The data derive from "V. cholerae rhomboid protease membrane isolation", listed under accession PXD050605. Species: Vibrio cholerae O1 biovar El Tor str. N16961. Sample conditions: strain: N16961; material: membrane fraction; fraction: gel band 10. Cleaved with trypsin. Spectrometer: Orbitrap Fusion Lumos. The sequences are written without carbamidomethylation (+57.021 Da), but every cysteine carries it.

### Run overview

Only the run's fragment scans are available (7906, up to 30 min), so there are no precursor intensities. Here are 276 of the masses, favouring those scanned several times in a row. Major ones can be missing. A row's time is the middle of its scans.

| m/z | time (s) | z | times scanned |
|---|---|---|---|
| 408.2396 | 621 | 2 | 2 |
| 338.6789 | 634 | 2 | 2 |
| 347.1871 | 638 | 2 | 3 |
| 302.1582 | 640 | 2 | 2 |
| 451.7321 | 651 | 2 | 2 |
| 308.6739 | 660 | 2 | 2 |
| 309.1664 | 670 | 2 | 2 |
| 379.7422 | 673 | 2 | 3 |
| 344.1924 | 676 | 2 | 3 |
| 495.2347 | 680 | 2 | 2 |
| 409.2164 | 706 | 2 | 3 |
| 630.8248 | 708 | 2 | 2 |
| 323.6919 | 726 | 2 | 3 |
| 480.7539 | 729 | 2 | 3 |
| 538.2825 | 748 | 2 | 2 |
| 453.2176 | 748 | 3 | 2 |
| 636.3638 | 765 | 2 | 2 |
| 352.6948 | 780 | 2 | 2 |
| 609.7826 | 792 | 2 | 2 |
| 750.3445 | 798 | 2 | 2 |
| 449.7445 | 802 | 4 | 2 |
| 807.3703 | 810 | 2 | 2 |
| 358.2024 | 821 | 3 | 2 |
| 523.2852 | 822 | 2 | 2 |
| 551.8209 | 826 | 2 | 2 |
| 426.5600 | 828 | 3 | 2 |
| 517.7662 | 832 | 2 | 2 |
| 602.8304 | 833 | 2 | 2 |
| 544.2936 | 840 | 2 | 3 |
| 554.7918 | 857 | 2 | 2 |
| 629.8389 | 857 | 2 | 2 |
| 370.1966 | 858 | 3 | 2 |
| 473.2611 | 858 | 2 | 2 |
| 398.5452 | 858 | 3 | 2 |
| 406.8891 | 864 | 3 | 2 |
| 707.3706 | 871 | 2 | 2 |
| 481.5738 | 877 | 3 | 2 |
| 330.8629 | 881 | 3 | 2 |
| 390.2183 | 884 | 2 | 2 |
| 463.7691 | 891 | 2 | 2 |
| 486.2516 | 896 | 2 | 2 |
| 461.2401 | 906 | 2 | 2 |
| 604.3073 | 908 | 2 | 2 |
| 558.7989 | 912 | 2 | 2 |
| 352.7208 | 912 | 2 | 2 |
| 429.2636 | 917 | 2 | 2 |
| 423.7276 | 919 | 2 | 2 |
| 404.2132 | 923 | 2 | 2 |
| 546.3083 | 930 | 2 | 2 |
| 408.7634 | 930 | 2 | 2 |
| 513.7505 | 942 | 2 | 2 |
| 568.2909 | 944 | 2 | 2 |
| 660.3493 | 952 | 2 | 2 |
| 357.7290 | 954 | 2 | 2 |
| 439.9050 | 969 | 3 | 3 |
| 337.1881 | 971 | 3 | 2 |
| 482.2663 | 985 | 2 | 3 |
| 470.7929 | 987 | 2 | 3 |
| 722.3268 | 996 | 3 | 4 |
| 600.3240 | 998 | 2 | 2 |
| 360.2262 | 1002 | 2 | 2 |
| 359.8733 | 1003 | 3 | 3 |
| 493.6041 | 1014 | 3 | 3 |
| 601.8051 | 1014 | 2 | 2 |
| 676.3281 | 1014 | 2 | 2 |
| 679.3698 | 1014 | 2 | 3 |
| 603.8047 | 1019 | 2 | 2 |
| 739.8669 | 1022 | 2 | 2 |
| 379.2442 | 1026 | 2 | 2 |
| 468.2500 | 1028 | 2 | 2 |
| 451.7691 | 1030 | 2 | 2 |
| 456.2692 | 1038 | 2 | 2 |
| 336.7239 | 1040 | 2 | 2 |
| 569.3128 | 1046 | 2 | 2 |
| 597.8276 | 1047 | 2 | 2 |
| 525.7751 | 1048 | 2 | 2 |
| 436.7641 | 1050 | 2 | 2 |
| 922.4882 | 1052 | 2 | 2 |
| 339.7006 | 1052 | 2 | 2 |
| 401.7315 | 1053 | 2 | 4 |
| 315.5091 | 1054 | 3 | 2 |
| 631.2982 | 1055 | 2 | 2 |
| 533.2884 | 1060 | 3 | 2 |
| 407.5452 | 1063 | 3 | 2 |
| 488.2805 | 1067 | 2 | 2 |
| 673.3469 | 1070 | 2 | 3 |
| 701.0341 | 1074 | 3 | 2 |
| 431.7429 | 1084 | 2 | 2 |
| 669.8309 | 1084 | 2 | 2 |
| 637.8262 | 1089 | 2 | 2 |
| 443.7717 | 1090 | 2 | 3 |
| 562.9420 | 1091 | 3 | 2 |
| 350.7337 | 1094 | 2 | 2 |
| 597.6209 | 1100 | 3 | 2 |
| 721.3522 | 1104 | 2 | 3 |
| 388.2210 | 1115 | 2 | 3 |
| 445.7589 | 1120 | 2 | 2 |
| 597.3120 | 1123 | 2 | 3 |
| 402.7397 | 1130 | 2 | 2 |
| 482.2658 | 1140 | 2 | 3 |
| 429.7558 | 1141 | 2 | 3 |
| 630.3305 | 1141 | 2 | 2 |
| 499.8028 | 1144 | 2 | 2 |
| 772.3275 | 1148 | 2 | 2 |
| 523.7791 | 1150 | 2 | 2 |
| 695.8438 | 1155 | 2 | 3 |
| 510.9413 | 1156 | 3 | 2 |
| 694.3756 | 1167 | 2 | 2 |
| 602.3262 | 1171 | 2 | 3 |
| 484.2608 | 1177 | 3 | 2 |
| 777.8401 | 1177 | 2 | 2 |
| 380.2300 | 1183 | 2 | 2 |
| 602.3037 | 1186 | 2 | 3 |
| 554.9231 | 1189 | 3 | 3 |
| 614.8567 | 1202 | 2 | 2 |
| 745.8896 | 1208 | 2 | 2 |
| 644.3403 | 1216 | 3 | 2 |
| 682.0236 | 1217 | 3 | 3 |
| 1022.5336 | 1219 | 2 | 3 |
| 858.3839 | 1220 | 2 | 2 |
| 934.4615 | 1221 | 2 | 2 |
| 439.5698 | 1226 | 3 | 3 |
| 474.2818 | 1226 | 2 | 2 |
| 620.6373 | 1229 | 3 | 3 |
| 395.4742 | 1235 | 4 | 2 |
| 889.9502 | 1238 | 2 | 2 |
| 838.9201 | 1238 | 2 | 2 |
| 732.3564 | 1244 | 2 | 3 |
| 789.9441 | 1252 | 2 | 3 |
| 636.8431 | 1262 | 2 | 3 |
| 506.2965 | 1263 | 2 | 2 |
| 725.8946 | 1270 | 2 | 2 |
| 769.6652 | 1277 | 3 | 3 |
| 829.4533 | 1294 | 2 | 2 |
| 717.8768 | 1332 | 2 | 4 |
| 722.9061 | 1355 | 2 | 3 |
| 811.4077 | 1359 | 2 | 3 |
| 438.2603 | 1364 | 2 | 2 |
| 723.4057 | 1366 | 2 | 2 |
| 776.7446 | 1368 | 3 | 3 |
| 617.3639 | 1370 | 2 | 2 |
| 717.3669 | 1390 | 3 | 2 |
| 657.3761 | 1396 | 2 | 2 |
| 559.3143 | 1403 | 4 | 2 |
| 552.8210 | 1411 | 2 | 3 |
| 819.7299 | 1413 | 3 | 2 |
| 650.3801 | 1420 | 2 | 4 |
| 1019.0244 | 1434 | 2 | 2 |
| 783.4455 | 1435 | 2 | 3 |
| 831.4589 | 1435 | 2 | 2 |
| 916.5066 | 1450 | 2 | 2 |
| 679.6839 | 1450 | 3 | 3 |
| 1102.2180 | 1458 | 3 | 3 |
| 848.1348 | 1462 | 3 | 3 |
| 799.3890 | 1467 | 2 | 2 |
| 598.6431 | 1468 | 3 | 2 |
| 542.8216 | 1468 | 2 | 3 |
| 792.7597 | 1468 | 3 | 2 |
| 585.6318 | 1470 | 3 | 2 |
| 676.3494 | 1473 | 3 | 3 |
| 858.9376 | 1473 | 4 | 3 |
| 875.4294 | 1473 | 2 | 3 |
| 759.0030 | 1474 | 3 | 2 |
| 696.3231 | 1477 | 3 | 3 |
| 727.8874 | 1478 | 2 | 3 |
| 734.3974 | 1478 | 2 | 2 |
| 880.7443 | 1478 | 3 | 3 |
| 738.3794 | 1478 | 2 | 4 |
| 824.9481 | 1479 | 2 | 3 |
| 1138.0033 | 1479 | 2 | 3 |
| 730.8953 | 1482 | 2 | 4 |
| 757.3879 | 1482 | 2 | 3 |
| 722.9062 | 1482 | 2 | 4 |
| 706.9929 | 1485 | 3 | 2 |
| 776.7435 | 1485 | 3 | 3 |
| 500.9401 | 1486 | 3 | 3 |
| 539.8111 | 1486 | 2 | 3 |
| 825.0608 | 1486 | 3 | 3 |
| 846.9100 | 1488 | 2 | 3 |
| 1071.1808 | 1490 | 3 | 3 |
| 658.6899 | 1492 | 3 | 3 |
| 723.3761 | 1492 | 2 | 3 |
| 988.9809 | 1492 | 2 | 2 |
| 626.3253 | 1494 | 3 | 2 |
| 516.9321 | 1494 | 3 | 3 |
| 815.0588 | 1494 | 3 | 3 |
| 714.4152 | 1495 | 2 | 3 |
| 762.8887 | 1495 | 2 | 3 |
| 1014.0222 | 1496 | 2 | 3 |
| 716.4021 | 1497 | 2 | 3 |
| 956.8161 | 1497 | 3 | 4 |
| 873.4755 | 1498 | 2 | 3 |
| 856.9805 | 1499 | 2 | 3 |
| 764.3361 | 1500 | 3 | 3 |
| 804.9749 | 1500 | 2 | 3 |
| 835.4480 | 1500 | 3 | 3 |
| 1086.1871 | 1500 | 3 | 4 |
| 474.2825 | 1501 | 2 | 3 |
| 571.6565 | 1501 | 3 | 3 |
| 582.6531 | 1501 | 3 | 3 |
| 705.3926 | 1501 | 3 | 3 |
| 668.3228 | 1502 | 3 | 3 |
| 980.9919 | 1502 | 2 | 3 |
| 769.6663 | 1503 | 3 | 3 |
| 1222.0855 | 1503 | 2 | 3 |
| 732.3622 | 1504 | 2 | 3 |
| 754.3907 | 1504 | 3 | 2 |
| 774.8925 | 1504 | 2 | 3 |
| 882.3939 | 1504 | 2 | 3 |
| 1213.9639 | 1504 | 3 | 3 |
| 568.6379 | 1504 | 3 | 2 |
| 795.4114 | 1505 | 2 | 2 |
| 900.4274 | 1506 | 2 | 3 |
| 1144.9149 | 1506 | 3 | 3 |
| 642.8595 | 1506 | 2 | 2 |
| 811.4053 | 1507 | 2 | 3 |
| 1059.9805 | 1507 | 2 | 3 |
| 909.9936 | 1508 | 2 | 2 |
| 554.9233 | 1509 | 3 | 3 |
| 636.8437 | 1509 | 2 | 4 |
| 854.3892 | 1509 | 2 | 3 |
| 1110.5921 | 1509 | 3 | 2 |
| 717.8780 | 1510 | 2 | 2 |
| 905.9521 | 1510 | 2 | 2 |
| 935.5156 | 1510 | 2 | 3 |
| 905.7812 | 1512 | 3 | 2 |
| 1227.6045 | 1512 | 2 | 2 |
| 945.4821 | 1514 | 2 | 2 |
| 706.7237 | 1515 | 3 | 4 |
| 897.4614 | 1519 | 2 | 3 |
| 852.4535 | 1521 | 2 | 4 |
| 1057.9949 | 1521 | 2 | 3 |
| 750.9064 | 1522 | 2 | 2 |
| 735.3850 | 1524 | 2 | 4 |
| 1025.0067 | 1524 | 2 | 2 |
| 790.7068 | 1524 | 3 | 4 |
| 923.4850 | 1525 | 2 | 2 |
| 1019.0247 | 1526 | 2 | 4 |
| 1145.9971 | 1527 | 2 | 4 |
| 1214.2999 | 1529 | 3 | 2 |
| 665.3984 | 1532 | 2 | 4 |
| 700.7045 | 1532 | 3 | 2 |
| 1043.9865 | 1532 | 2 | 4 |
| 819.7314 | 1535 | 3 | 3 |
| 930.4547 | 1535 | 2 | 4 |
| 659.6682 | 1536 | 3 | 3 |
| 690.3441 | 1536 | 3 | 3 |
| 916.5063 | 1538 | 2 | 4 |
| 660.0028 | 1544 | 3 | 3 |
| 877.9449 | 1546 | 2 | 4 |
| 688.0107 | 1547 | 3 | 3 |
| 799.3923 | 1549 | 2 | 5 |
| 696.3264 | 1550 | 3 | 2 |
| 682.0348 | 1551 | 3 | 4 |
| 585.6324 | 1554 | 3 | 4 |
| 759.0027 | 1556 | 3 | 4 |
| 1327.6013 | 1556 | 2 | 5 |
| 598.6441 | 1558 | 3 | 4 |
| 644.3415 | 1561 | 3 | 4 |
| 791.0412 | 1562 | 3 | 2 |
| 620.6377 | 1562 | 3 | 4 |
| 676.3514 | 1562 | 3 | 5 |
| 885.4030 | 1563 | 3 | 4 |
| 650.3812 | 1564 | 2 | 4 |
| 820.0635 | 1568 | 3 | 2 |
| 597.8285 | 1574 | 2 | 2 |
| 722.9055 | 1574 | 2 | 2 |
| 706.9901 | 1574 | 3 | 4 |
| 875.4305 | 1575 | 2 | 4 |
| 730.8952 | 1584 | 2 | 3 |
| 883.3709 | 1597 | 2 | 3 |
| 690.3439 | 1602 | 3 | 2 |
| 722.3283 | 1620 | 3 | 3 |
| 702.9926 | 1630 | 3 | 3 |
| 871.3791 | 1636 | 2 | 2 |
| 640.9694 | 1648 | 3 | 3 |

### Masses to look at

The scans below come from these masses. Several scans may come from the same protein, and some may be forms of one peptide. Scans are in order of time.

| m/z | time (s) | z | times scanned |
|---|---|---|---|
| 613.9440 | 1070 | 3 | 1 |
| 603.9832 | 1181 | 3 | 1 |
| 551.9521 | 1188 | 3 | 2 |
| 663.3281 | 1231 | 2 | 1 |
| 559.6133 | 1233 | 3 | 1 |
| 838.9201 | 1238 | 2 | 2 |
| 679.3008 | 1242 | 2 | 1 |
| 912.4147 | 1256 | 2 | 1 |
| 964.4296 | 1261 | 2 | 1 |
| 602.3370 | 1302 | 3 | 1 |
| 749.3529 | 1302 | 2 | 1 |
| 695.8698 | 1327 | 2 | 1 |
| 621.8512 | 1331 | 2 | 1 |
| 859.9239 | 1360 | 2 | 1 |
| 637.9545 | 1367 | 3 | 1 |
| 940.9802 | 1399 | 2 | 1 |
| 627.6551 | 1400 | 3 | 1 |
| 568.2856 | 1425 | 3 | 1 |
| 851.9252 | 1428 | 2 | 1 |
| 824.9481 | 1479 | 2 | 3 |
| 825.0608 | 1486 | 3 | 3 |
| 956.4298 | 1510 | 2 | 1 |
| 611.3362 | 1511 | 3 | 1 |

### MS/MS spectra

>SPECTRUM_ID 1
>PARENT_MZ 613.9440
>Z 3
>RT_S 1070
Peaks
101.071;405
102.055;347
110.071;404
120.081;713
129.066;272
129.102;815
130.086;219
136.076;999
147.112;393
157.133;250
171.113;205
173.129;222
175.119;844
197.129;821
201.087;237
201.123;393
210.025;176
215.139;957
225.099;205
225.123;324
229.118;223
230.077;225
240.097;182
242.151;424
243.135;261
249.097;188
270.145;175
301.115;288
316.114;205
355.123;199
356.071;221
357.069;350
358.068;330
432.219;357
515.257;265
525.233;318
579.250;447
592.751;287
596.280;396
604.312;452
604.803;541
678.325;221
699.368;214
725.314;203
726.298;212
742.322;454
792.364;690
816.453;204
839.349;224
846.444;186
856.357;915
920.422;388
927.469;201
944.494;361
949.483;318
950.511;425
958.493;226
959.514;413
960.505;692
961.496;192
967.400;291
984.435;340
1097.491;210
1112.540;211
Interpreted peaks:
imm(Q)	101.071
a1	102.055
imm(Y)	136.076
y1	175.119
a2	215.139
b2-H2O	225.123
b2	243.135
internal AND	301.115
internal DAE	316.114
y3	432.219
y4-CH4SO	515.257
b5-H2O	525.233
y4	579.250
y5-CH4SO	678.325
b7-H2O	725.314
b7-NH3	726.298
y5	742.322
y6-CH4SO	792.364
y6-NH3	839.349
y6	856.357
y7-CH4SO	920.422
y7-NH3	967.400
y7	984.435
y8	1097.491
Best hit: EIANDAELQNYM(ox)QER
Chance of being right: 99%
Source protein: Lipoprotein, putative (VC_2298, Q9KPR8)

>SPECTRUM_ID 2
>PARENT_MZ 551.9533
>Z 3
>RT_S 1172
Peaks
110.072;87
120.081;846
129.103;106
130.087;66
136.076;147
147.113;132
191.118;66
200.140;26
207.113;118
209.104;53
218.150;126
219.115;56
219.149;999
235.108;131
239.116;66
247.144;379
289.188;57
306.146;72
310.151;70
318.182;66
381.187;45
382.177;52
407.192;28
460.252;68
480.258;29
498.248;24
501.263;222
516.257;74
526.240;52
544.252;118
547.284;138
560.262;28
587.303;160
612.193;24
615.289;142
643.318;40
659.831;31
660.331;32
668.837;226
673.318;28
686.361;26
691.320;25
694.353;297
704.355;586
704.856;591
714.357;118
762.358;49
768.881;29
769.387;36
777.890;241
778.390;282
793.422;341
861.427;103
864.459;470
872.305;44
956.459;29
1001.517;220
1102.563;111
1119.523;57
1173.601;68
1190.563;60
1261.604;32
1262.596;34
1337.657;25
Interpreted peaks:
imm(H)	110.072
imm(F)	120.081
y1-H2O	129.103
y1-NH3	130.087
imm(Y)	136.076
y1	147.113
internal FA-CO	191.118
y2-H2O	200.140
internal AY-CO	207.113
internal HA	209.104
y2	218.150
internal FA	219.115
a2	219.149
internal AY	235.108
internal TH	239.116
b2	247.144
y3	289.188
internal AYA	306.146
internal ATH	310.151
b3	318.182
internal ATHA	381.187
internal FAY	382.177
internal AYAT	407.192
y5	460.252
y10++	501.263
y6	547.284
y12++	587.303
y13-H2O++	659.831
y13-H2O++ 13C	660.331
y13++	668.837
y7	694.353
y14++	704.355
y14++ 13C	704.856
y15-H2O++	768.881
y15-H2O++ 13C	769.387
y15++	777.890
y15++ 13C	778.390
y8	793.422
b8	861.427
y9	864.459
y10	1001.517
y11	1102.563
y12	1173.601
Best hit: VFAYATHAVFSGNAAK
Chance of being right: 99%
Source protein: Ribose-phosphate pyrophosphokinase (prs, Q9KQ22)

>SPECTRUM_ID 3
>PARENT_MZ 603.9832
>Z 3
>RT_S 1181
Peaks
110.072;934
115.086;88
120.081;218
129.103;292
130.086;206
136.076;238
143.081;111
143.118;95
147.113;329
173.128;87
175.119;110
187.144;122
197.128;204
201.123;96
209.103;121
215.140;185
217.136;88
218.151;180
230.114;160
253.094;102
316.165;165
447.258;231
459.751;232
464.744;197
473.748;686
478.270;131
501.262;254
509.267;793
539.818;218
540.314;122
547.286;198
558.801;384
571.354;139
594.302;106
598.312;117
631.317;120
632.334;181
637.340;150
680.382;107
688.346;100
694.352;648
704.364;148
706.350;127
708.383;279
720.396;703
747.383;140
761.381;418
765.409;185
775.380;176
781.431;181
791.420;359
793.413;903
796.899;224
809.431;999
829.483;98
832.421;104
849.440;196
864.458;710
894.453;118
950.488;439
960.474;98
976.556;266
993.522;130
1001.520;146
Relative to scan 2, the neutral mass is about 156.09 Da heavier. Recurring here: that scan's y1, y2, y6, y7, y8, y9, y10 and y10++.
Interpreted peaks:
imm(H)	110.072
internal AA-CO	115.086
b2-NH3++	120.081
y1-H2O	129.103
y1-NH3	130.086
imm(Y)	136.076
internal AA	143.081
y1	147.113
y2-NH3	201.123
internal HA	209.103
y2	218.151
b8-H2O++	464.744
b8++	473.748
y10++	501.262
b9++	509.267
y6	547.286
b10++	558.801
p-NH3+++	598.312
b11++	632.334
b5	637.340
y7	694.352
b13++	704.364
b6	708.383
b14++	761.381
a7	781.431
b7-H2O	791.420
y8	793.413
b15++	796.899
b7	809.431
b16++	832.421
y9	864.458
y10	1001.520
Best hit: RVFAYATHAVFSGNAAK
Chance of being right: 99%
Source protein: Ribose-phosphate pyrophosphokinase (prs, Q9KQ22)

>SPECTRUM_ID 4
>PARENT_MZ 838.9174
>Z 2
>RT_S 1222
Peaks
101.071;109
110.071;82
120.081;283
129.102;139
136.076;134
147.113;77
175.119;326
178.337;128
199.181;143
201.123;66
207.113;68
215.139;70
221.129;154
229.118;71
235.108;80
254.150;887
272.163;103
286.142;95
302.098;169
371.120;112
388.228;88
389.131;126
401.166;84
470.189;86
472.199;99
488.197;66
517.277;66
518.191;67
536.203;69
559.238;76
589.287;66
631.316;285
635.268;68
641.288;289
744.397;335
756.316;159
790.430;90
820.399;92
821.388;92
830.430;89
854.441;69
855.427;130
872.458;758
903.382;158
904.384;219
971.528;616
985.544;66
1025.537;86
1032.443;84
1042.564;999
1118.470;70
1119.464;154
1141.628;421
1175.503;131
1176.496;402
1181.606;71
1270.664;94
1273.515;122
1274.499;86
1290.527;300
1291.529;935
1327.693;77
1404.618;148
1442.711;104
Interpreted peaks:
imm(Q)	101.071
imm(F)	120.081
y1	175.119
internal EV-CO	201.123
a2	207.113
internal EV	229.118
b2	235.108
internal GEV	286.142
internal DGE	302.098
y3	388.228
internal SDGE	389.131
internal DGEV	401.166
y4	517.277
b5-H2O	518.191
b5	536.203
y5	631.316
b6	635.268
y6	744.397
y7-H2O	854.441
y7-NH3	855.427
y7	872.458
y8	971.528
y9-NH3	1025.537
y9	1042.564
y10	1141.628
y11	1270.664
y12	1327.693
y13	1442.711
Best hit: FSDGEVAVQINENVR
Chance of being right: 99%
Source protein: Ribose-phosphate pyrophosphokinase (prs, Q9KQ22)
Likely interfering peptide: GTLIDGSQFDSSYER (2+), giving b3 272.163, y5 641.288, y6 756.316, y7 903.382, y9 1118.470, y10 1175.503, y11 1290.527

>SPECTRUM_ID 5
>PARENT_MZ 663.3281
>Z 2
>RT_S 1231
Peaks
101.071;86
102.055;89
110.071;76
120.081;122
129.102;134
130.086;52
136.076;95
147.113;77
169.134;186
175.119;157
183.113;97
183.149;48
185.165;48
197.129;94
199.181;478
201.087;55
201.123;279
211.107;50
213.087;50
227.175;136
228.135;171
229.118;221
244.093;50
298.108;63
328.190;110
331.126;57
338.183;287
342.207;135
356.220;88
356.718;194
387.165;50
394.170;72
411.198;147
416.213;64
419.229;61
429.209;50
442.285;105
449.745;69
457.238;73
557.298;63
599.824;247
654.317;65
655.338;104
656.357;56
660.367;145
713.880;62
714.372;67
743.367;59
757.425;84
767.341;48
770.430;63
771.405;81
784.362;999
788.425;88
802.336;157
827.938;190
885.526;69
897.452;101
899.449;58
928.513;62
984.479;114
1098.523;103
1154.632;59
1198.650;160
Interpreted peaks:
imm(F)	120.081
imm(Y)	136.076
y1	175.119
b2-NH3	211.107
b2	228.135
y2	338.183
b4-H2O	411.198
b4	429.209
y6-NH3	767.341
y6	784.362
y7	897.452
y8	984.479
y9	1098.523
Best hit: LNNSIPSFDYR
Chance of being right: 99%
Source protein: diguanylate cyclase (VC_A0074, Q9KN91)

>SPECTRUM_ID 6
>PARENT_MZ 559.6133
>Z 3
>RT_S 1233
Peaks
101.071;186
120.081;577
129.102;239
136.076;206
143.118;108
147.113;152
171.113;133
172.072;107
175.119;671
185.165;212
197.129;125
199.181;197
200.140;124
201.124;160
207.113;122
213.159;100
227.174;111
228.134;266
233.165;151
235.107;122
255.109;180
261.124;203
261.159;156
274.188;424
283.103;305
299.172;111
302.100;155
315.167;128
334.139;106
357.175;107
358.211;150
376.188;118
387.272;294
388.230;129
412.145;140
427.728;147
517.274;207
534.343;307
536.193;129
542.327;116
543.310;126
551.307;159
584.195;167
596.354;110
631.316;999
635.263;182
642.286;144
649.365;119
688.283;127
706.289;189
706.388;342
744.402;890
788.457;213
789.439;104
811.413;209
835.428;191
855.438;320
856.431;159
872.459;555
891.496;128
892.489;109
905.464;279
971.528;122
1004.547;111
The same neutral mass as scan 4, in a different charge state and at about the same time. Recurring here: that scan's b6, y1, y3, y4, y5, y6, y7 and y8.
Interpreted peaks:
imm(Q)	101.071
imm(F)	120.081
internal VA-CO	143.118
internal VA	171.113
y1	175.119
internal VQ-CO	200.140
a2	207.113
internal VQ	228.134
b2	235.107
y2	274.188
internal AVQ	299.172
internal DGE	302.100
internal INE	357.175
y3	388.230
y7-H2O++	427.728
y4	517.274
y5	631.316
b6	635.263
y6	744.402
y7-NH3	855.438
y7	872.459
y8	971.528
Best hit: FSDGEVAVQINENVR
Chance of being right: 99%
Source protein: Ribose-phosphate pyrophosphokinase (prs, Q9KQ22)

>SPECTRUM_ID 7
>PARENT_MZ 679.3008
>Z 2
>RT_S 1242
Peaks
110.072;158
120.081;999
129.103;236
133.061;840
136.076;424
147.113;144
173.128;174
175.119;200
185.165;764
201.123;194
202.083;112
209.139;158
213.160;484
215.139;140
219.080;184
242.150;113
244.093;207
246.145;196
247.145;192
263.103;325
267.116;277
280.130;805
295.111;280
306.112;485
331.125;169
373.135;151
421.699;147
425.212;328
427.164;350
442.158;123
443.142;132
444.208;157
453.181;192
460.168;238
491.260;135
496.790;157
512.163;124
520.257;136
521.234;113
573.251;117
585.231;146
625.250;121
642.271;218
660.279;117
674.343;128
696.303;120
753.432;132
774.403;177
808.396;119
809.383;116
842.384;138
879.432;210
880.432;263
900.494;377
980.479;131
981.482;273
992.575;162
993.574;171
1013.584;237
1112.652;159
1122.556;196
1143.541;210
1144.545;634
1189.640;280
Interpreted peaks:
imm(F)	120.081
y1	133.061
a2	173.128
b2	201.123
y2-NH3	263.103
y2	280.130
internal SAM(ox)	306.112
internal SNE	331.125
internal NEE	373.135
y3	427.164
b4	444.208
internal SAM(ox)F	453.181
internal SNEE	460.168
y5-CH4SO	521.234
b5	573.251
y5	585.231
b6-H2O	642.271
b6	660.279
b8-H2O	842.384
Best hit: ISNEESISAM(ox)FN
Chance of being right: 99%
Source protein: Ribose-phosphate pyrophosphokinase (prs, Q9KQ22)

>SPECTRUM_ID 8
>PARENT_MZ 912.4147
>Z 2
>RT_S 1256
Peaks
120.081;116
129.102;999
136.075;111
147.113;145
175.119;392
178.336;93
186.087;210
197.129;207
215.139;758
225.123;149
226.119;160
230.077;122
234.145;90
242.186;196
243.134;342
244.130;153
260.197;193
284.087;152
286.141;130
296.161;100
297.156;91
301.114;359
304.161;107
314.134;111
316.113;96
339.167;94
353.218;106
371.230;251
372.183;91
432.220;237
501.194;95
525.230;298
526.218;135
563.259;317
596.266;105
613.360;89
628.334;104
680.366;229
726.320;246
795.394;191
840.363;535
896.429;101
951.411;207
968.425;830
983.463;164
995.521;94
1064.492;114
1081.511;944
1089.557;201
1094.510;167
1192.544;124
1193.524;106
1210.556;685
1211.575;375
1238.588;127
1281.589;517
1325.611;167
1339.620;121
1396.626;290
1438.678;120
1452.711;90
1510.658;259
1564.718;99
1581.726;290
Against scan 1, this peptide measures about 16.00 Da lighter. Shared peaks include that scan's b2, y1 and y3. Shifted by that mass: that scan's y4 to 563.259, y5 to 726.320, y6 to 840.363, y7 to 968.425, y8 to 1081.511.
Interpreted peaks:
imm(Y)	136.075
y1	175.119
internal AN	186.087
a2	215.139
b2-H2O	225.123
internal ND	230.077
b2	243.134
b3-H2O	296.161
internal AND	301.114
y2	304.161
internal DAE	316.113
y3	432.220
b5-H2O	525.230
b5-NH3	526.218
y4	563.259
b6-H2O	596.266
y5	726.320
y6	840.363
y7-NH3	951.411
y7	968.425
y8-NH3	1064.492
y8	1081.511
y9-H2O	1192.544
y9-NH3	1193.524
y9	1210.556
y10	1281.589
y11	1396.626
y12	1510.658
Best hit: EIANDAELQNYMQER
Chance of being right: 99%
Source protein: Lipoprotein, putative (VC_2298, Q9KPR8)

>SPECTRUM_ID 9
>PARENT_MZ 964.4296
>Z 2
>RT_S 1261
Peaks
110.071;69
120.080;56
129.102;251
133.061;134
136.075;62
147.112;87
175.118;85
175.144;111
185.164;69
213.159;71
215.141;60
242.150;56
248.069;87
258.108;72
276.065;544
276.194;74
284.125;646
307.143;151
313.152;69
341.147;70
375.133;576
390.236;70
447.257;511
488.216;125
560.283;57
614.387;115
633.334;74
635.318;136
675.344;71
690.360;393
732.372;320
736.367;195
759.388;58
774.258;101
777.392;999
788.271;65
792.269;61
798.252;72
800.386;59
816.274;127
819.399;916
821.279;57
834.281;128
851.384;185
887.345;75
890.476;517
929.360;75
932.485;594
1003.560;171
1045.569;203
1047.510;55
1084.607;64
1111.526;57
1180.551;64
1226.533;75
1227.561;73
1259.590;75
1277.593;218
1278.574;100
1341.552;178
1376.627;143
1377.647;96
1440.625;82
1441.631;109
Interpreted peaks:
y1-H2O	129.102
y1	147.112
a2	248.069
b2	276.065
y2	307.143
b3	375.133
b4	488.216
y5-H2O	560.283
y6	635.318
y7	736.367
y8	851.384
y10-CH4SO	1047.510
y10	1111.526
y11	1226.533
y12	1341.552
y13-CH4SO	1376.627
y13	1440.625
y13 13C	1441.631
Best hit: DCVIVDDM(ox)IDTGGTLCK
Chance of being right: 99%
Source protein: Ribose-phosphate pyrophosphokinase (prs, Q9KQ22)

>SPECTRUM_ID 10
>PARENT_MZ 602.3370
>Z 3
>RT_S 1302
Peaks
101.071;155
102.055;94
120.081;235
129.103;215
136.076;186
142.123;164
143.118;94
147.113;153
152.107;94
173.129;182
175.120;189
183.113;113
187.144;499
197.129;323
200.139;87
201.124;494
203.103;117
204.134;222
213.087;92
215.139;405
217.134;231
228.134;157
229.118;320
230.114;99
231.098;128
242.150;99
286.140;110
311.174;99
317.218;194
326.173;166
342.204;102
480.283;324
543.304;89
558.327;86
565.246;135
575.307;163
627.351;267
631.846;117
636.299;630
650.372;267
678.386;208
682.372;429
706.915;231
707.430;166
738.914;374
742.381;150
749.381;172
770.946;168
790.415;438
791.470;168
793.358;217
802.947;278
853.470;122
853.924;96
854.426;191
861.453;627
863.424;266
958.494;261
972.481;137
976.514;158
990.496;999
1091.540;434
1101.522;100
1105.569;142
Interpreted peaks:
imm(Q)	101.071
imm(E)	102.055
a2	173.129
y1	175.120
b2-H2O	183.113
b2	201.124
b3-H2O	311.174
y10-CH4SO++	543.304
y10++	575.307
y5-NH3	627.351
y11++	631.846
y12-CH4SO++	650.372
y12++	682.372
y13-CH4SO++	706.915
y13++	738.914
y14-CH4SO++	770.946
y14++	802.947
y15++	853.470
Best hit: VTQLTLSSM(ox)LAEAIRR
Chance of being right: 90%
Source protein: Ribose-phosphate pyrophosphokinase (prs, Q9KQ22)

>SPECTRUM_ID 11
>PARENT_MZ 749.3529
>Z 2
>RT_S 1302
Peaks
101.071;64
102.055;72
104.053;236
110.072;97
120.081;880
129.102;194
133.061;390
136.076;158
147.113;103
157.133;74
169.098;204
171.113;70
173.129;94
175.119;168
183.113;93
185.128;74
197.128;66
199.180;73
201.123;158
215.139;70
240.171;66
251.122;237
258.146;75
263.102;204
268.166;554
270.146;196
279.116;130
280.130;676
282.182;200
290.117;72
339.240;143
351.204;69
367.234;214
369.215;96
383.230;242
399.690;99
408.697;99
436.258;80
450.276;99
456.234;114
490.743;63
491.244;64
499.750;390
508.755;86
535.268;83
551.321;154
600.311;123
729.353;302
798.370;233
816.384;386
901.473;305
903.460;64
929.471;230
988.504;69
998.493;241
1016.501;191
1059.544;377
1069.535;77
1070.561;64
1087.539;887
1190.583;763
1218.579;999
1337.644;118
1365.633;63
Interpreted peaks:
imm(E)	102.055
imm(M)	104.053
imm(F)	120.081
y1	133.061
internal IS-CO	173.129
internal IS-H2O	183.113
internal IS	201.123
internal MF-CO	251.122
y2-NH3	263.102
internal MF	279.116
y2	280.130
internal SAM	290.117
b7-H2O++	399.690
b7++	408.697
b8-H2O++	456.234
b9-H2O++	499.750
b9++	508.755
b10-H2O++	535.268
b5	600.311
b6	729.353
b7-H2O	798.370
b7	816.384
a8	901.473
b8	929.471
a9	988.504
b9-H2O	998.493
b9	1016.501
a10	1059.544
b10-H2O	1069.535
b10	1087.539
a11	1190.583
b11	1218.579
Best hit: RISNEESISAMFN
Chance of being right: 99%
Source protein: Ribose-phosphate pyrophosphokinase (prs, Q9KQ22)

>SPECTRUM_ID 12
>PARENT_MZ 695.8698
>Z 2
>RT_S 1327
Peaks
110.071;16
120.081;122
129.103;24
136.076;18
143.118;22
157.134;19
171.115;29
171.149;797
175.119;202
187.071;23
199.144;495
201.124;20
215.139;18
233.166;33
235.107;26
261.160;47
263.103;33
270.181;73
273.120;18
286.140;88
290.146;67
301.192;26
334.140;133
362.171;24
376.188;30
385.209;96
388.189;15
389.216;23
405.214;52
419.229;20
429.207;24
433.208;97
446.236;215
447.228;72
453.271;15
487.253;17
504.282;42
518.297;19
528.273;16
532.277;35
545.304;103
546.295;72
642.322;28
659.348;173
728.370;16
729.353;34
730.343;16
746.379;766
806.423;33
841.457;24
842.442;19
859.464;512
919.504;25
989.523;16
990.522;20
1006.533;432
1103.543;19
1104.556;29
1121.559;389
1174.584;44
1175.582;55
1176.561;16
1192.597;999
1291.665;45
Interpreted peaks:
imm(F)	120.081
a2	171.149
y1	175.119
internal AD	187.071
b2	199.144
internal LS	201.124
internal FL-CO	233.166
internal DF-CO	235.107
internal FL	261.160
internal DF	263.103
b3	270.181
y2-NH3	273.120
internal VAD	286.140
y2	290.146
internal ADF	334.140
internal DFL	376.188
b4	385.209
y3	389.216
y4-NH3	429.207
internal VADF	433.208
y4	446.236
a5	504.282
y5-NH3	528.273
b5	532.277
y5	545.304
y6-NH3	642.322
y6	659.348
y7-H2O	728.370
y7-NH3	729.353
y7	746.379
y8-H2O	841.457
y8-NH3	842.442
y8	859.464
y9	1006.533
y10-H2O	1103.543
y10	1121.559
y11-H2O	1174.584
y11-H2O 13C	1175.582
y11	1192.597
y12	1291.665
Best hit: VVADFLSNVGVDR
Chance of being right: 99%
Source protein: Ribose-phosphate pyrophosphokinase (prs, Q9KQ22)

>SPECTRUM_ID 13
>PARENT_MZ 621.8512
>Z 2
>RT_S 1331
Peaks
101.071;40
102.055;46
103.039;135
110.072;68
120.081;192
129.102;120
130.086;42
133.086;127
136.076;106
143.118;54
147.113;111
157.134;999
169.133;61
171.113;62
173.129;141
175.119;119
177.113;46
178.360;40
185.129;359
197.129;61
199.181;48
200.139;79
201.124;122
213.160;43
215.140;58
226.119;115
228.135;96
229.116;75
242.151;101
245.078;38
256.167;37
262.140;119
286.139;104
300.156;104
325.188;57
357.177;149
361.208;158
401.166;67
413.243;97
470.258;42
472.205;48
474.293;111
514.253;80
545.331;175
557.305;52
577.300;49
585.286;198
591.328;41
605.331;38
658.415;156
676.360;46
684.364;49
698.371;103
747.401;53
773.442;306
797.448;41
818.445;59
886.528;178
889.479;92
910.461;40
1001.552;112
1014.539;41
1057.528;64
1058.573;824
Interpreted peaks:
y1-H2O	129.102
y1-NH3	130.086
internal LG-CO	143.118
y1	147.113
a2	157.134
internal LG	171.113
b2	185.129
internal DI-CO	201.124
internal IV	213.160
internal DI	229.116
b3	242.151
y2	262.140
internal LGD	286.139
internal DIA	300.156
b4	357.177
y3	361.208
internal GDID	401.166
internal IDIA	413.243
b5	470.258
y4	474.293
y5	545.331
b6	585.286
y6	658.415
b7	698.371
y7	773.442
y8	886.528
y9	1001.552
y10	1058.573
Best hit: ALGDIDIAIVDK
Chance of being right: 99%
Source protein: Ribose-phosphate pyrophosphokinase (prs, Q9KQ22)
Likely interfering peptide: VQPVTDSVSPQVVAAIAAAVHQHR (4+), giving y1 175.119, b2 228.135, b3 325.188, y4 577.300, y5 676.360, y6 747.401, y8 889.479

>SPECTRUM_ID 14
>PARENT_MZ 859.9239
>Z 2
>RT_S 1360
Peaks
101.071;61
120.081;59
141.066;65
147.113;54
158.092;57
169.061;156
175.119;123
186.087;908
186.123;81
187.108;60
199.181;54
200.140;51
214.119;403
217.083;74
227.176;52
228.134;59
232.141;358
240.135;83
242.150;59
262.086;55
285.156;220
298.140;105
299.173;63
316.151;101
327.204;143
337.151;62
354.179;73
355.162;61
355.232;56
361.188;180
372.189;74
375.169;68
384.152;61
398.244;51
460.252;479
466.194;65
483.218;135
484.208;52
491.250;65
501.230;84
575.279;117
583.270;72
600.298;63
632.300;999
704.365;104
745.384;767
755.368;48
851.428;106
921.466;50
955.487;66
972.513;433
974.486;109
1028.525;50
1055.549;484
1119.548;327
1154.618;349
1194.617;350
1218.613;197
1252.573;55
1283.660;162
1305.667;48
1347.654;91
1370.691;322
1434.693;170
Interpreted peaks:
a2	158.092
b2-NH3	169.061
y1	175.119
b2	186.087
internal NV-CO	186.123
internal VS	187.108
internal LI-CO	199.181
internal NL-CO	200.140
internal NV	214.119
internal SE	217.083
internal LI	227.176
internal NL	228.134
y2	232.141
internal M(ox)N	262.086
b3	285.156
internal VSE-H2O	298.140
internal VSE	316.151
b4-H2O	354.179
b4-NH3	355.162
b4	372.189
internal M(ox)NL	375.169
y4	460.252
b5-H2O	483.218
b5-NH3	484.208
b5	501.230
y5	575.279
b6-NH3	583.270
b6	600.298
y6	632.300
y7	745.384
y9-NH3	955.487
y9	972.513
y10-CH4SO	1055.549
y10	1119.548
y11-CH4SO	1154.618
y11	1218.613
y12-CH4SO	1283.660
y12	1347.654
y13-CH4SO	1370.691
y13	1434.693
Best hit: ANVSEVM(ox)NLIGDVEGR
Chance of being right: 99%
Source protein: Ribose-phosphate pyrophosphokinase (prs, Q9KQ22)

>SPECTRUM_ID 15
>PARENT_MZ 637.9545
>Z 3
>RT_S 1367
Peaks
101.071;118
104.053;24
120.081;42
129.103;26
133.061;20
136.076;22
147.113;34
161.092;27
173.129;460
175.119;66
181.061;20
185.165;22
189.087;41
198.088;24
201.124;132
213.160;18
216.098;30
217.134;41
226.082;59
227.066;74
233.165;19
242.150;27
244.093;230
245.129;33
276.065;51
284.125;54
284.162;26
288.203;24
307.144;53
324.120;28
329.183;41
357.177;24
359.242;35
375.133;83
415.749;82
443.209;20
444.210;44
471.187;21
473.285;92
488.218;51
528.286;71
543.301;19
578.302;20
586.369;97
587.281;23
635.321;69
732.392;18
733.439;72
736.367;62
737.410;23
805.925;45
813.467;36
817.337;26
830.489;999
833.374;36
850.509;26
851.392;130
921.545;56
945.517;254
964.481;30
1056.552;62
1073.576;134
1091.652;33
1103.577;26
Compared with scan 9, this peptide measures about 16.00 Da lighter. Recurring here: that scan's b2, b3, b4, y1, y2, y6, y7 and y8.
Interpreted peaks:
imm(M)	104.053
y1-H2O	129.103
y1	147.113
b2	276.065
y2	307.144
b3	375.133
b4	488.218
y5	578.302
b5	587.281
y6	635.321
y7	736.367
b7	817.337
y8-H2O	833.374
y8	851.392
y9	964.481
Best hit: DCVIVDDMIDTGGTLCK
Chance of being right: 90%
Source protein: Ribose-phosphate pyrophosphokinase (prs, Q9KQ22)

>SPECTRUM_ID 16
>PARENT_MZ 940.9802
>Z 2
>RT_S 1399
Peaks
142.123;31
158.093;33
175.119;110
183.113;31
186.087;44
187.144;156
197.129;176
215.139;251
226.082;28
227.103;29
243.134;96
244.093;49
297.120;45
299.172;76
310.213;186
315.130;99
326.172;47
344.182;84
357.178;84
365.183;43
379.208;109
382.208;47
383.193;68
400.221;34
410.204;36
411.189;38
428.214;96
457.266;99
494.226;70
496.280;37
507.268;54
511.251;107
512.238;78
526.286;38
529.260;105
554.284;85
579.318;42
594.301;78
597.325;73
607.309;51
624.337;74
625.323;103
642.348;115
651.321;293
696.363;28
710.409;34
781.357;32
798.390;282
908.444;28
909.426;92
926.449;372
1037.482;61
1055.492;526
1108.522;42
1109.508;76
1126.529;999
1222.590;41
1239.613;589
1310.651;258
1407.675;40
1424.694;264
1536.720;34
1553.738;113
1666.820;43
Interpreted peaks:
y1-NH3	158.093
y1	175.119
internal NA	186.087
a2	187.144
b2-H2O	197.129
b2	215.139
internal EN-H2O	226.082
internal LE	243.134
internal EN	244.093
internal ENA-H2O	297.120
internal NAL	299.172
b3-H2O	310.213
internal ENA	315.130
internal TLE-H2O	326.172
internal TLE	344.182
internal LEN	357.178
y3	379.208
internal LENA	428.214
b4	457.266
y4	507.268
b5-NH3	554.284
y5	594.301
b6-H2O	624.337
b6-NH3	625.323
b6	642.348
y6	651.321
y7-NH3	781.357
y7	798.390
y8-H2O	908.444
y8-NH3	909.426
y8	926.449
y9-H2O	1037.482
y9	1055.492
y10-H2O	1108.522
y10-NH3	1109.508
y10	1126.529
y11-NH3	1222.590
y11	1239.613
y12	1310.651
y13-NH3	1407.675
y13	1424.694
y14-NH3	1536.720
y14	1553.738
y15	1666.820
Best hit: ITLENALAEQFGSQGFR
Chance of being right: 99%
Source protein: Lipoprotein, putative (VC_2298, Q9KPR8)

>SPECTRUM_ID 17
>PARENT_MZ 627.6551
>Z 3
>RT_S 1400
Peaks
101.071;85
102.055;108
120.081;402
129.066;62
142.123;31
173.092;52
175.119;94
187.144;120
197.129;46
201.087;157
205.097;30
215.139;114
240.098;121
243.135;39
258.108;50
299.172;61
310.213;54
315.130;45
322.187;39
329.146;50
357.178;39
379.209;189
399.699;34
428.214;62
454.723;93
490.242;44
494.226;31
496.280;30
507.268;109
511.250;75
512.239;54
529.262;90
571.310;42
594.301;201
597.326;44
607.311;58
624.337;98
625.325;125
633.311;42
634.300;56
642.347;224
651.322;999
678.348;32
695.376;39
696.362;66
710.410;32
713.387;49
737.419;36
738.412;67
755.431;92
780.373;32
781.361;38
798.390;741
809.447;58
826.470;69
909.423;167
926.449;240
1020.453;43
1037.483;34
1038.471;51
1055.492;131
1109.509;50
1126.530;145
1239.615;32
Same neutral mass as scan 16, at another charge and at about the same time. Recurring here: that scan's y4, y5, y6, y7, y8, y9, y10 and y11.
Interpreted peaks:
imm(Q)	101.071
imm(E)	102.055
imm(F)	120.081
internal AE-CO	173.092
y1	175.119
a2	187.144
b2-H2O	197.129
internal AE	201.087
internal FG	205.097
b2	215.139
internal EQ-H2O	240.098
internal LE	243.135
internal EQ	258.108
internal NAL	299.172
b3-H2O	310.213
internal ENA	315.130
y2	322.187
internal AEQ	329.146
internal LEN	357.178
y3	379.209
y7++	399.699
internal LENA	428.214
y8-H2O++	454.723
y4-NH3	490.242
y4	507.268
b5	571.310
y5	594.301
b6-H2O	624.337
b6-NH3	625.325
y6-H2O	633.311
y6-NH3	634.300
b6	642.347
y6	651.322
b7-H2O	737.419
b7-NH3	738.412
b7	755.431
y7-H2O	780.373
y7-NH3	781.361
y7	798.390
b8-NH3	809.447
b8	826.470
y8-NH3	909.423
y8	926.449
y9-H2O	1037.483
y9-NH3	1038.471
y9	1055.492
y10-NH3	1109.509
y10	1126.530
y11	1239.615
Best hit: ITLENALAEQFGSQGFR
Chance of being right: 99%
Source protein: Lipoprotein, putative (VC_2298, Q9KPR8)

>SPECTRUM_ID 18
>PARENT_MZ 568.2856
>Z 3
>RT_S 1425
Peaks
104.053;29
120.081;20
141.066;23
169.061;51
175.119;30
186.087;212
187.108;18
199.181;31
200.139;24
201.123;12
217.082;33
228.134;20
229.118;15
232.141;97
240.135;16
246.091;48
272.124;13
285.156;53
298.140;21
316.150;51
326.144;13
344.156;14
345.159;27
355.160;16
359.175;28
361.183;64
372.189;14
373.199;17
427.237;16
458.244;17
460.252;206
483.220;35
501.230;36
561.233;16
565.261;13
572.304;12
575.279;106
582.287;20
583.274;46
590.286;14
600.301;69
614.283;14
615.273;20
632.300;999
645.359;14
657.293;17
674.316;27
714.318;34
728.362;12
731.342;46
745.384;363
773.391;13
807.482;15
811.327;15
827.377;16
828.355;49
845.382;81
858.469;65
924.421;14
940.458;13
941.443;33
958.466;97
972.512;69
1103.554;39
Relative to scan 14, the neutral mass is about 16.00 Da lighter. Recurring here: that scan's b6, y1, y2, y4, y5, y6, y7 and y9. Moved by the same mass: scan 14's y10 to 1103.554.
Interpreted peaks:
imm(M)	104.053
b2-NH3	169.061
y1	175.119
b2	186.087
internal VS	187.108
internal NL-CO	200.139
internal EV-CO	201.123
internal SE	217.082
internal NL	228.134
internal EV	229.118
y2	232.141
internal MN	246.091
internal GDV	272.124
b3	285.156
internal VSE-H2O	298.140
internal VSE	316.150
y3-NH3	344.156
internal VMN	345.159
b4-NH3	355.160
internal MNL	359.175
y3	361.183
b4	372.189
y7++	373.199
internal VMNL	458.244
y4	460.252
b5-H2O	483.220
b5	501.230
a6	572.304
y5	575.279
b6-H2O	582.287
b6-NH3	583.274
b6	600.301
y6-NH3	615.273
y6	632.300
b7-NH3	714.318
y7-NH3	728.362
b7	731.342
y7	745.384
b8-H2O	827.377
b8-NH3	828.355
b8	845.382
y8	858.469
b9-H2O	940.458
b9-NH3	941.443
b9	958.466
y9	972.512
y10	1103.554
Best hit: ANVSEVMNLIGDVEGR
Chance of being right: 99%
Source protein: Ribose-phosphate pyrophosphokinase (prs, Q9KQ22)

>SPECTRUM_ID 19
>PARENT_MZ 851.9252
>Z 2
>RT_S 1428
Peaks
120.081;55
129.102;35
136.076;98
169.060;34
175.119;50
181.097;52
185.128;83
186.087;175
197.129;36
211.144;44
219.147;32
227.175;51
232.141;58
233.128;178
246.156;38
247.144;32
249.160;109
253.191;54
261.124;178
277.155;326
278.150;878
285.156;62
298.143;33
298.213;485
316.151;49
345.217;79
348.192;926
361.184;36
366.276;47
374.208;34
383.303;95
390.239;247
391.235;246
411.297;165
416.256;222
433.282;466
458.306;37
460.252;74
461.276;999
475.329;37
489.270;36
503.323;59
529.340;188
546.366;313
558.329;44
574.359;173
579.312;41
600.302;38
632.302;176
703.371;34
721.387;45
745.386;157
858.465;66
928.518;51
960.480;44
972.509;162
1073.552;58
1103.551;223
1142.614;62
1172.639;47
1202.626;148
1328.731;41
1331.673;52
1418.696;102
Same neutral mass as scan 18, in a different charge state and at about the same time. Shared peaks include that scan's y2, y3, y4, y6, y7, y8, y9 and y10.
Interpreted peaks:
b2-NH3	169.060
y1	175.119
b2	186.087
y2	232.141
b3	285.156
y3	361.184
y4	460.252
b6	600.302
y6	632.302
y7	745.386
y8	858.465
y9	972.509
y10	1103.551
y11	1202.626
y12	1331.673
y13	1418.696
Best hit: ANVSEVMNLIGDVEGR
Chance of being right: 99%
Source protein: Ribose-phosphate pyrophosphokinase (prs, Q9KQ22)

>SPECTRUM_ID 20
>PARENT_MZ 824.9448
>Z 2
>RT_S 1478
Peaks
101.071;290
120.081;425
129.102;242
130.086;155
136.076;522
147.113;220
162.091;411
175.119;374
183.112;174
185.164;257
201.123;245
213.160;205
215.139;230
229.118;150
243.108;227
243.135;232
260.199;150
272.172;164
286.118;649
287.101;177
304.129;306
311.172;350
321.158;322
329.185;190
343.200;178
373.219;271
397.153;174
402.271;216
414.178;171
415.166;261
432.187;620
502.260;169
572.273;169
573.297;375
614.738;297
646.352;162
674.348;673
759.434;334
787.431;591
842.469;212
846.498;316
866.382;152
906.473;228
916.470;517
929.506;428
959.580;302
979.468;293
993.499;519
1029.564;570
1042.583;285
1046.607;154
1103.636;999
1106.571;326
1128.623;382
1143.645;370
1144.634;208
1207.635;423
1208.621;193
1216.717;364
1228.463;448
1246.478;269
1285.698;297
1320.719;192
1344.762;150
Interpreted peaks:
imm(Q)	101.071
y1	175.119
b2-H2O	183.112
b2	201.123
b3-H2O	311.172
b3	329.185
y8-CH4SO	842.469
y8	906.473
y9-CH4SO	929.506
y9	993.499
y10-CH4SO	1042.583
y10	1106.571
y11	1207.635
y12	1320.719
Best hit: VTQLTLSSM(ox)LAEAIR
Chance of being right: 90%
Source protein: Ribose-phosphate pyrophosphokinase (prs, Q9KQ22)
Likely interfering peptide: HSIM(ox)ENQMDGSVVLEITAETPR (3+), giving y2 272.172, y3 373.219, y4 502.260, y5 573.297, y6 674.348, y7 787.431, y8 916.470, y9 1029.564, y10 1128.623, b11 1246.478

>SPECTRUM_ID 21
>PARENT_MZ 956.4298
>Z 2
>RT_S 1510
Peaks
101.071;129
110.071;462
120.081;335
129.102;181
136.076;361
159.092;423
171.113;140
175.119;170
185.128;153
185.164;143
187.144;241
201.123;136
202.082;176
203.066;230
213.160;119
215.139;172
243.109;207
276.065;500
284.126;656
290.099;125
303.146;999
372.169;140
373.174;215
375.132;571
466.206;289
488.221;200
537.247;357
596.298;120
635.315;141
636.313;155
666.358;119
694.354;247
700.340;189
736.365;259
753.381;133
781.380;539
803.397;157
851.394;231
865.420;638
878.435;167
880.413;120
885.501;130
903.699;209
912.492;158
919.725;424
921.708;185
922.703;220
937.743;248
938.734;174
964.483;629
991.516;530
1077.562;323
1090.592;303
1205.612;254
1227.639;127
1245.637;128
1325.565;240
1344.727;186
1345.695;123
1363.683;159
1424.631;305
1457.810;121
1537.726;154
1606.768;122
The same neutral mass as scan 15, at another charge, but 2 min later. Shared peaks include that scan's b2, b3, b4, y6, y7, y8 and y9.
Interpreted peaks:
y1-H2O	129.102
b2	276.065
b3	375.132
b4	488.221
y6	635.315
y7	736.365
y8	851.394
y9	964.483
y12	1325.565
y13	1424.631
y14	1537.726
Best hit: DCVIVDDMIDTGGTLCK
Chance of being right: 99%
Source protein: Ribose-phosphate pyrophosphokinase (prs, Q9KQ22)
Likely interfering peptide: LGSDIAHSPIVDSANQWLVGATVAYHF (3+), giving b2 171.113, y2 303.146, b4 373.174, y3 466.206, y4 537.247, y5 636.313, b7 694.354, b8 781.380, y8 865.420, b9 878.435, b10 991.516, b11 1090.592, b12 1205.612, b14 1363.683

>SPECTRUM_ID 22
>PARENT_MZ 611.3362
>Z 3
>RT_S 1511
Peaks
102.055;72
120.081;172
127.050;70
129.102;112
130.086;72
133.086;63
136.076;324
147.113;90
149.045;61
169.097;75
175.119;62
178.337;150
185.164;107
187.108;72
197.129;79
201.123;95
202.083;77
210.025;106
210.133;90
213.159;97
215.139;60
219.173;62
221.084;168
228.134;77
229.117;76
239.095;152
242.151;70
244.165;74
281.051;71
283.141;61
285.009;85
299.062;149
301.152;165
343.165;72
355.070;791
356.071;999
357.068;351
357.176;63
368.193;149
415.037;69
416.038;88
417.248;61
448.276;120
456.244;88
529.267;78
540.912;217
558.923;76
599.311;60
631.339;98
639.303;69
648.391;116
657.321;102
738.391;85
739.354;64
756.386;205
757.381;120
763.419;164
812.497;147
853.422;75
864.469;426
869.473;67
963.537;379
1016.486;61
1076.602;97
Interpreted peaks:
y1-H2O	129.102
y1-NH3	130.086
y1	147.113
b2	202.083
b3-H2O	283.141
b3	301.152
internal LDQ	357.176
y4	448.276
internal VLDQ	456.244
b5	529.267
b6-H2O	639.303
y6	648.391
b6	657.321
b7-NH3	739.354
b7	756.386
y7	763.419
y8	864.469
b8	869.473
y9	963.537
Best hit: NSVLDQVIVTDSITLSK
Chance of being right: 99%
Source protein: Ribose-phosphate pyrophosphokinase (prs, Q9KQ22)

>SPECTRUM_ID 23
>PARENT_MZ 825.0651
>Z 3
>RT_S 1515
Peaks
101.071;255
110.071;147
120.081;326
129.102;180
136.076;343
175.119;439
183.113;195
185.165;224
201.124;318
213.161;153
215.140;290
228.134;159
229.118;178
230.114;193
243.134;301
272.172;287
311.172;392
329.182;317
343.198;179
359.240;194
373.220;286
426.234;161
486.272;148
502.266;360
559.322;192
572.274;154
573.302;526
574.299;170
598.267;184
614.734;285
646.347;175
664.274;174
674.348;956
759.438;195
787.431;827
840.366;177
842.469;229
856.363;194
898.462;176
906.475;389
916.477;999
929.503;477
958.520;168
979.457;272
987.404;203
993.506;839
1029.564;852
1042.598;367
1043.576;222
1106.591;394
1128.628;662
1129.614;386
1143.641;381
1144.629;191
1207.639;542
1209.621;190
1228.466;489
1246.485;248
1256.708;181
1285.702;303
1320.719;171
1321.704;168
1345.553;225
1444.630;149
Interpreted peaks:
imm(Q)	101.071
imm(H)	110.071
y1	175.119
internal VL-CO	185.165
internal VL	213.161
internal IT	215.140
internal LE	243.134
y2	272.172
internal GSVV	343.198
y3	373.220
y4	502.266
y5	573.302
b5	598.267
b12-H2O++	664.274
y6	674.348
y7	787.431
b7	840.366
y8-H2O	898.462
y8	916.477
b8	987.404
y9	1029.564
y10	1128.628
b11-H2O	1228.466
b11	1246.485
b12	1345.553
b13	1444.630
Best hit: HSIMENQM(ox)DGSVVLEITAETPR
Chance of being right: 85%
Could also be: HSIM(ox)ENQMDGSVVLEITAETPR (15%)
Source protein: Lipoprotein, putative (VC_2298, Q9KPR8)
Likely interfering peptide: VTQLTLSSM(ox)LAEAIR (2+), giving b2 201.124, b3 329.182, y3 359.240, y5 559.322, y8 906.475, y9 993.506, y10 1106.591, y11 1207.639, y12 1320.719

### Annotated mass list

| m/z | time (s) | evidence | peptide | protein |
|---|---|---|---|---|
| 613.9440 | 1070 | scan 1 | EIANDAELQNYM(ox)QER | Lipoprotein, putative (Q9KPR8) |
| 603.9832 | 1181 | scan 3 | RVFAYATHAVFSGNAAK | prs |
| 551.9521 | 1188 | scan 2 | VFAYATHAVFSGNAAK | prs |
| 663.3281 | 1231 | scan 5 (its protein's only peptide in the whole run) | LNNSIPSFDYR | diguanylate cyclase (Q9KN91) (rests on one peptide) |
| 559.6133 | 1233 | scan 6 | FSDGEVAVQINENVR | prs |
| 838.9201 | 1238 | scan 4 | FSDGEVAVQINENVR | prs |
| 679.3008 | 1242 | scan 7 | ISNEESISAM(ox)FN | prs |
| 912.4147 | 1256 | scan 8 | EIANDAELQNYMQER | Lipoprotein, putative (Q9KPR8) |
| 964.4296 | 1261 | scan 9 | DCVIVDDM(ox)IDTGGTLCK | prs |
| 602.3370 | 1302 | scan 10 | VTQLTLSSM(ox)LAEAIRR | prs |
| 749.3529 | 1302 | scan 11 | RISNEESISAMFN | prs |
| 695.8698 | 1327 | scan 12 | VVADFLSNVGVDR | prs |
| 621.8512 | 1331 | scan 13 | ALGDIDIAIVDK | prs |
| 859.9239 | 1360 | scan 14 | ANVSEVM(ox)NLIGDVEGR | prs |
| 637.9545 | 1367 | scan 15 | DCVIVDDMIDTGGTLCK | prs |
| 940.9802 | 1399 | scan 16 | ITLENALAEQFGSQGFR | Lipoprotein, putative (Q9KPR8) |
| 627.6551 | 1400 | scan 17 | ITLENALAEQFGSQGFR | Lipoprotein, putative (Q9KPR8) |
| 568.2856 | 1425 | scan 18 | ANVSEVMNLIGDVEGR | prs |
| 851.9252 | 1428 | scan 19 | ANVSEVMNLIGDVEGR | prs |
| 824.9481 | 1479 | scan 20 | VTQLTLSSM(ox)LAEAIR | prs |
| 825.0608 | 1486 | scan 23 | HSIMENQM(ox)DGSVVLEITAETPR (site uncertain) | Lipoprotein, putative (Q9KPR8) |
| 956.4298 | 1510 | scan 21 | DCVIVDDMIDTGGTLCK | prs |
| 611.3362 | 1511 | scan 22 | NSVLDQVIVTDSITLSK | prs |

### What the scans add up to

- Scans 1, 8, 16, 17 and 23: 3 peptides of Lipoprotein, putative (VC_2298, Q9KPR8). These scans cover residues 92-108, 130-151 and 189-203 of its 206 residues.
- Scans 2, 3, 4, 6, 7, 9, 10, 11, 12, 13, 14, 15, 18, 19, 20, 21 and 22: 12 peptides of Ribose-phosphate pyrophosphokinase (prs, Q9KQ22). These scans cover residues 35-49, 112-124, 183-194, 199-231, 243-259, 263-279 and 287-314 of its 314 residues.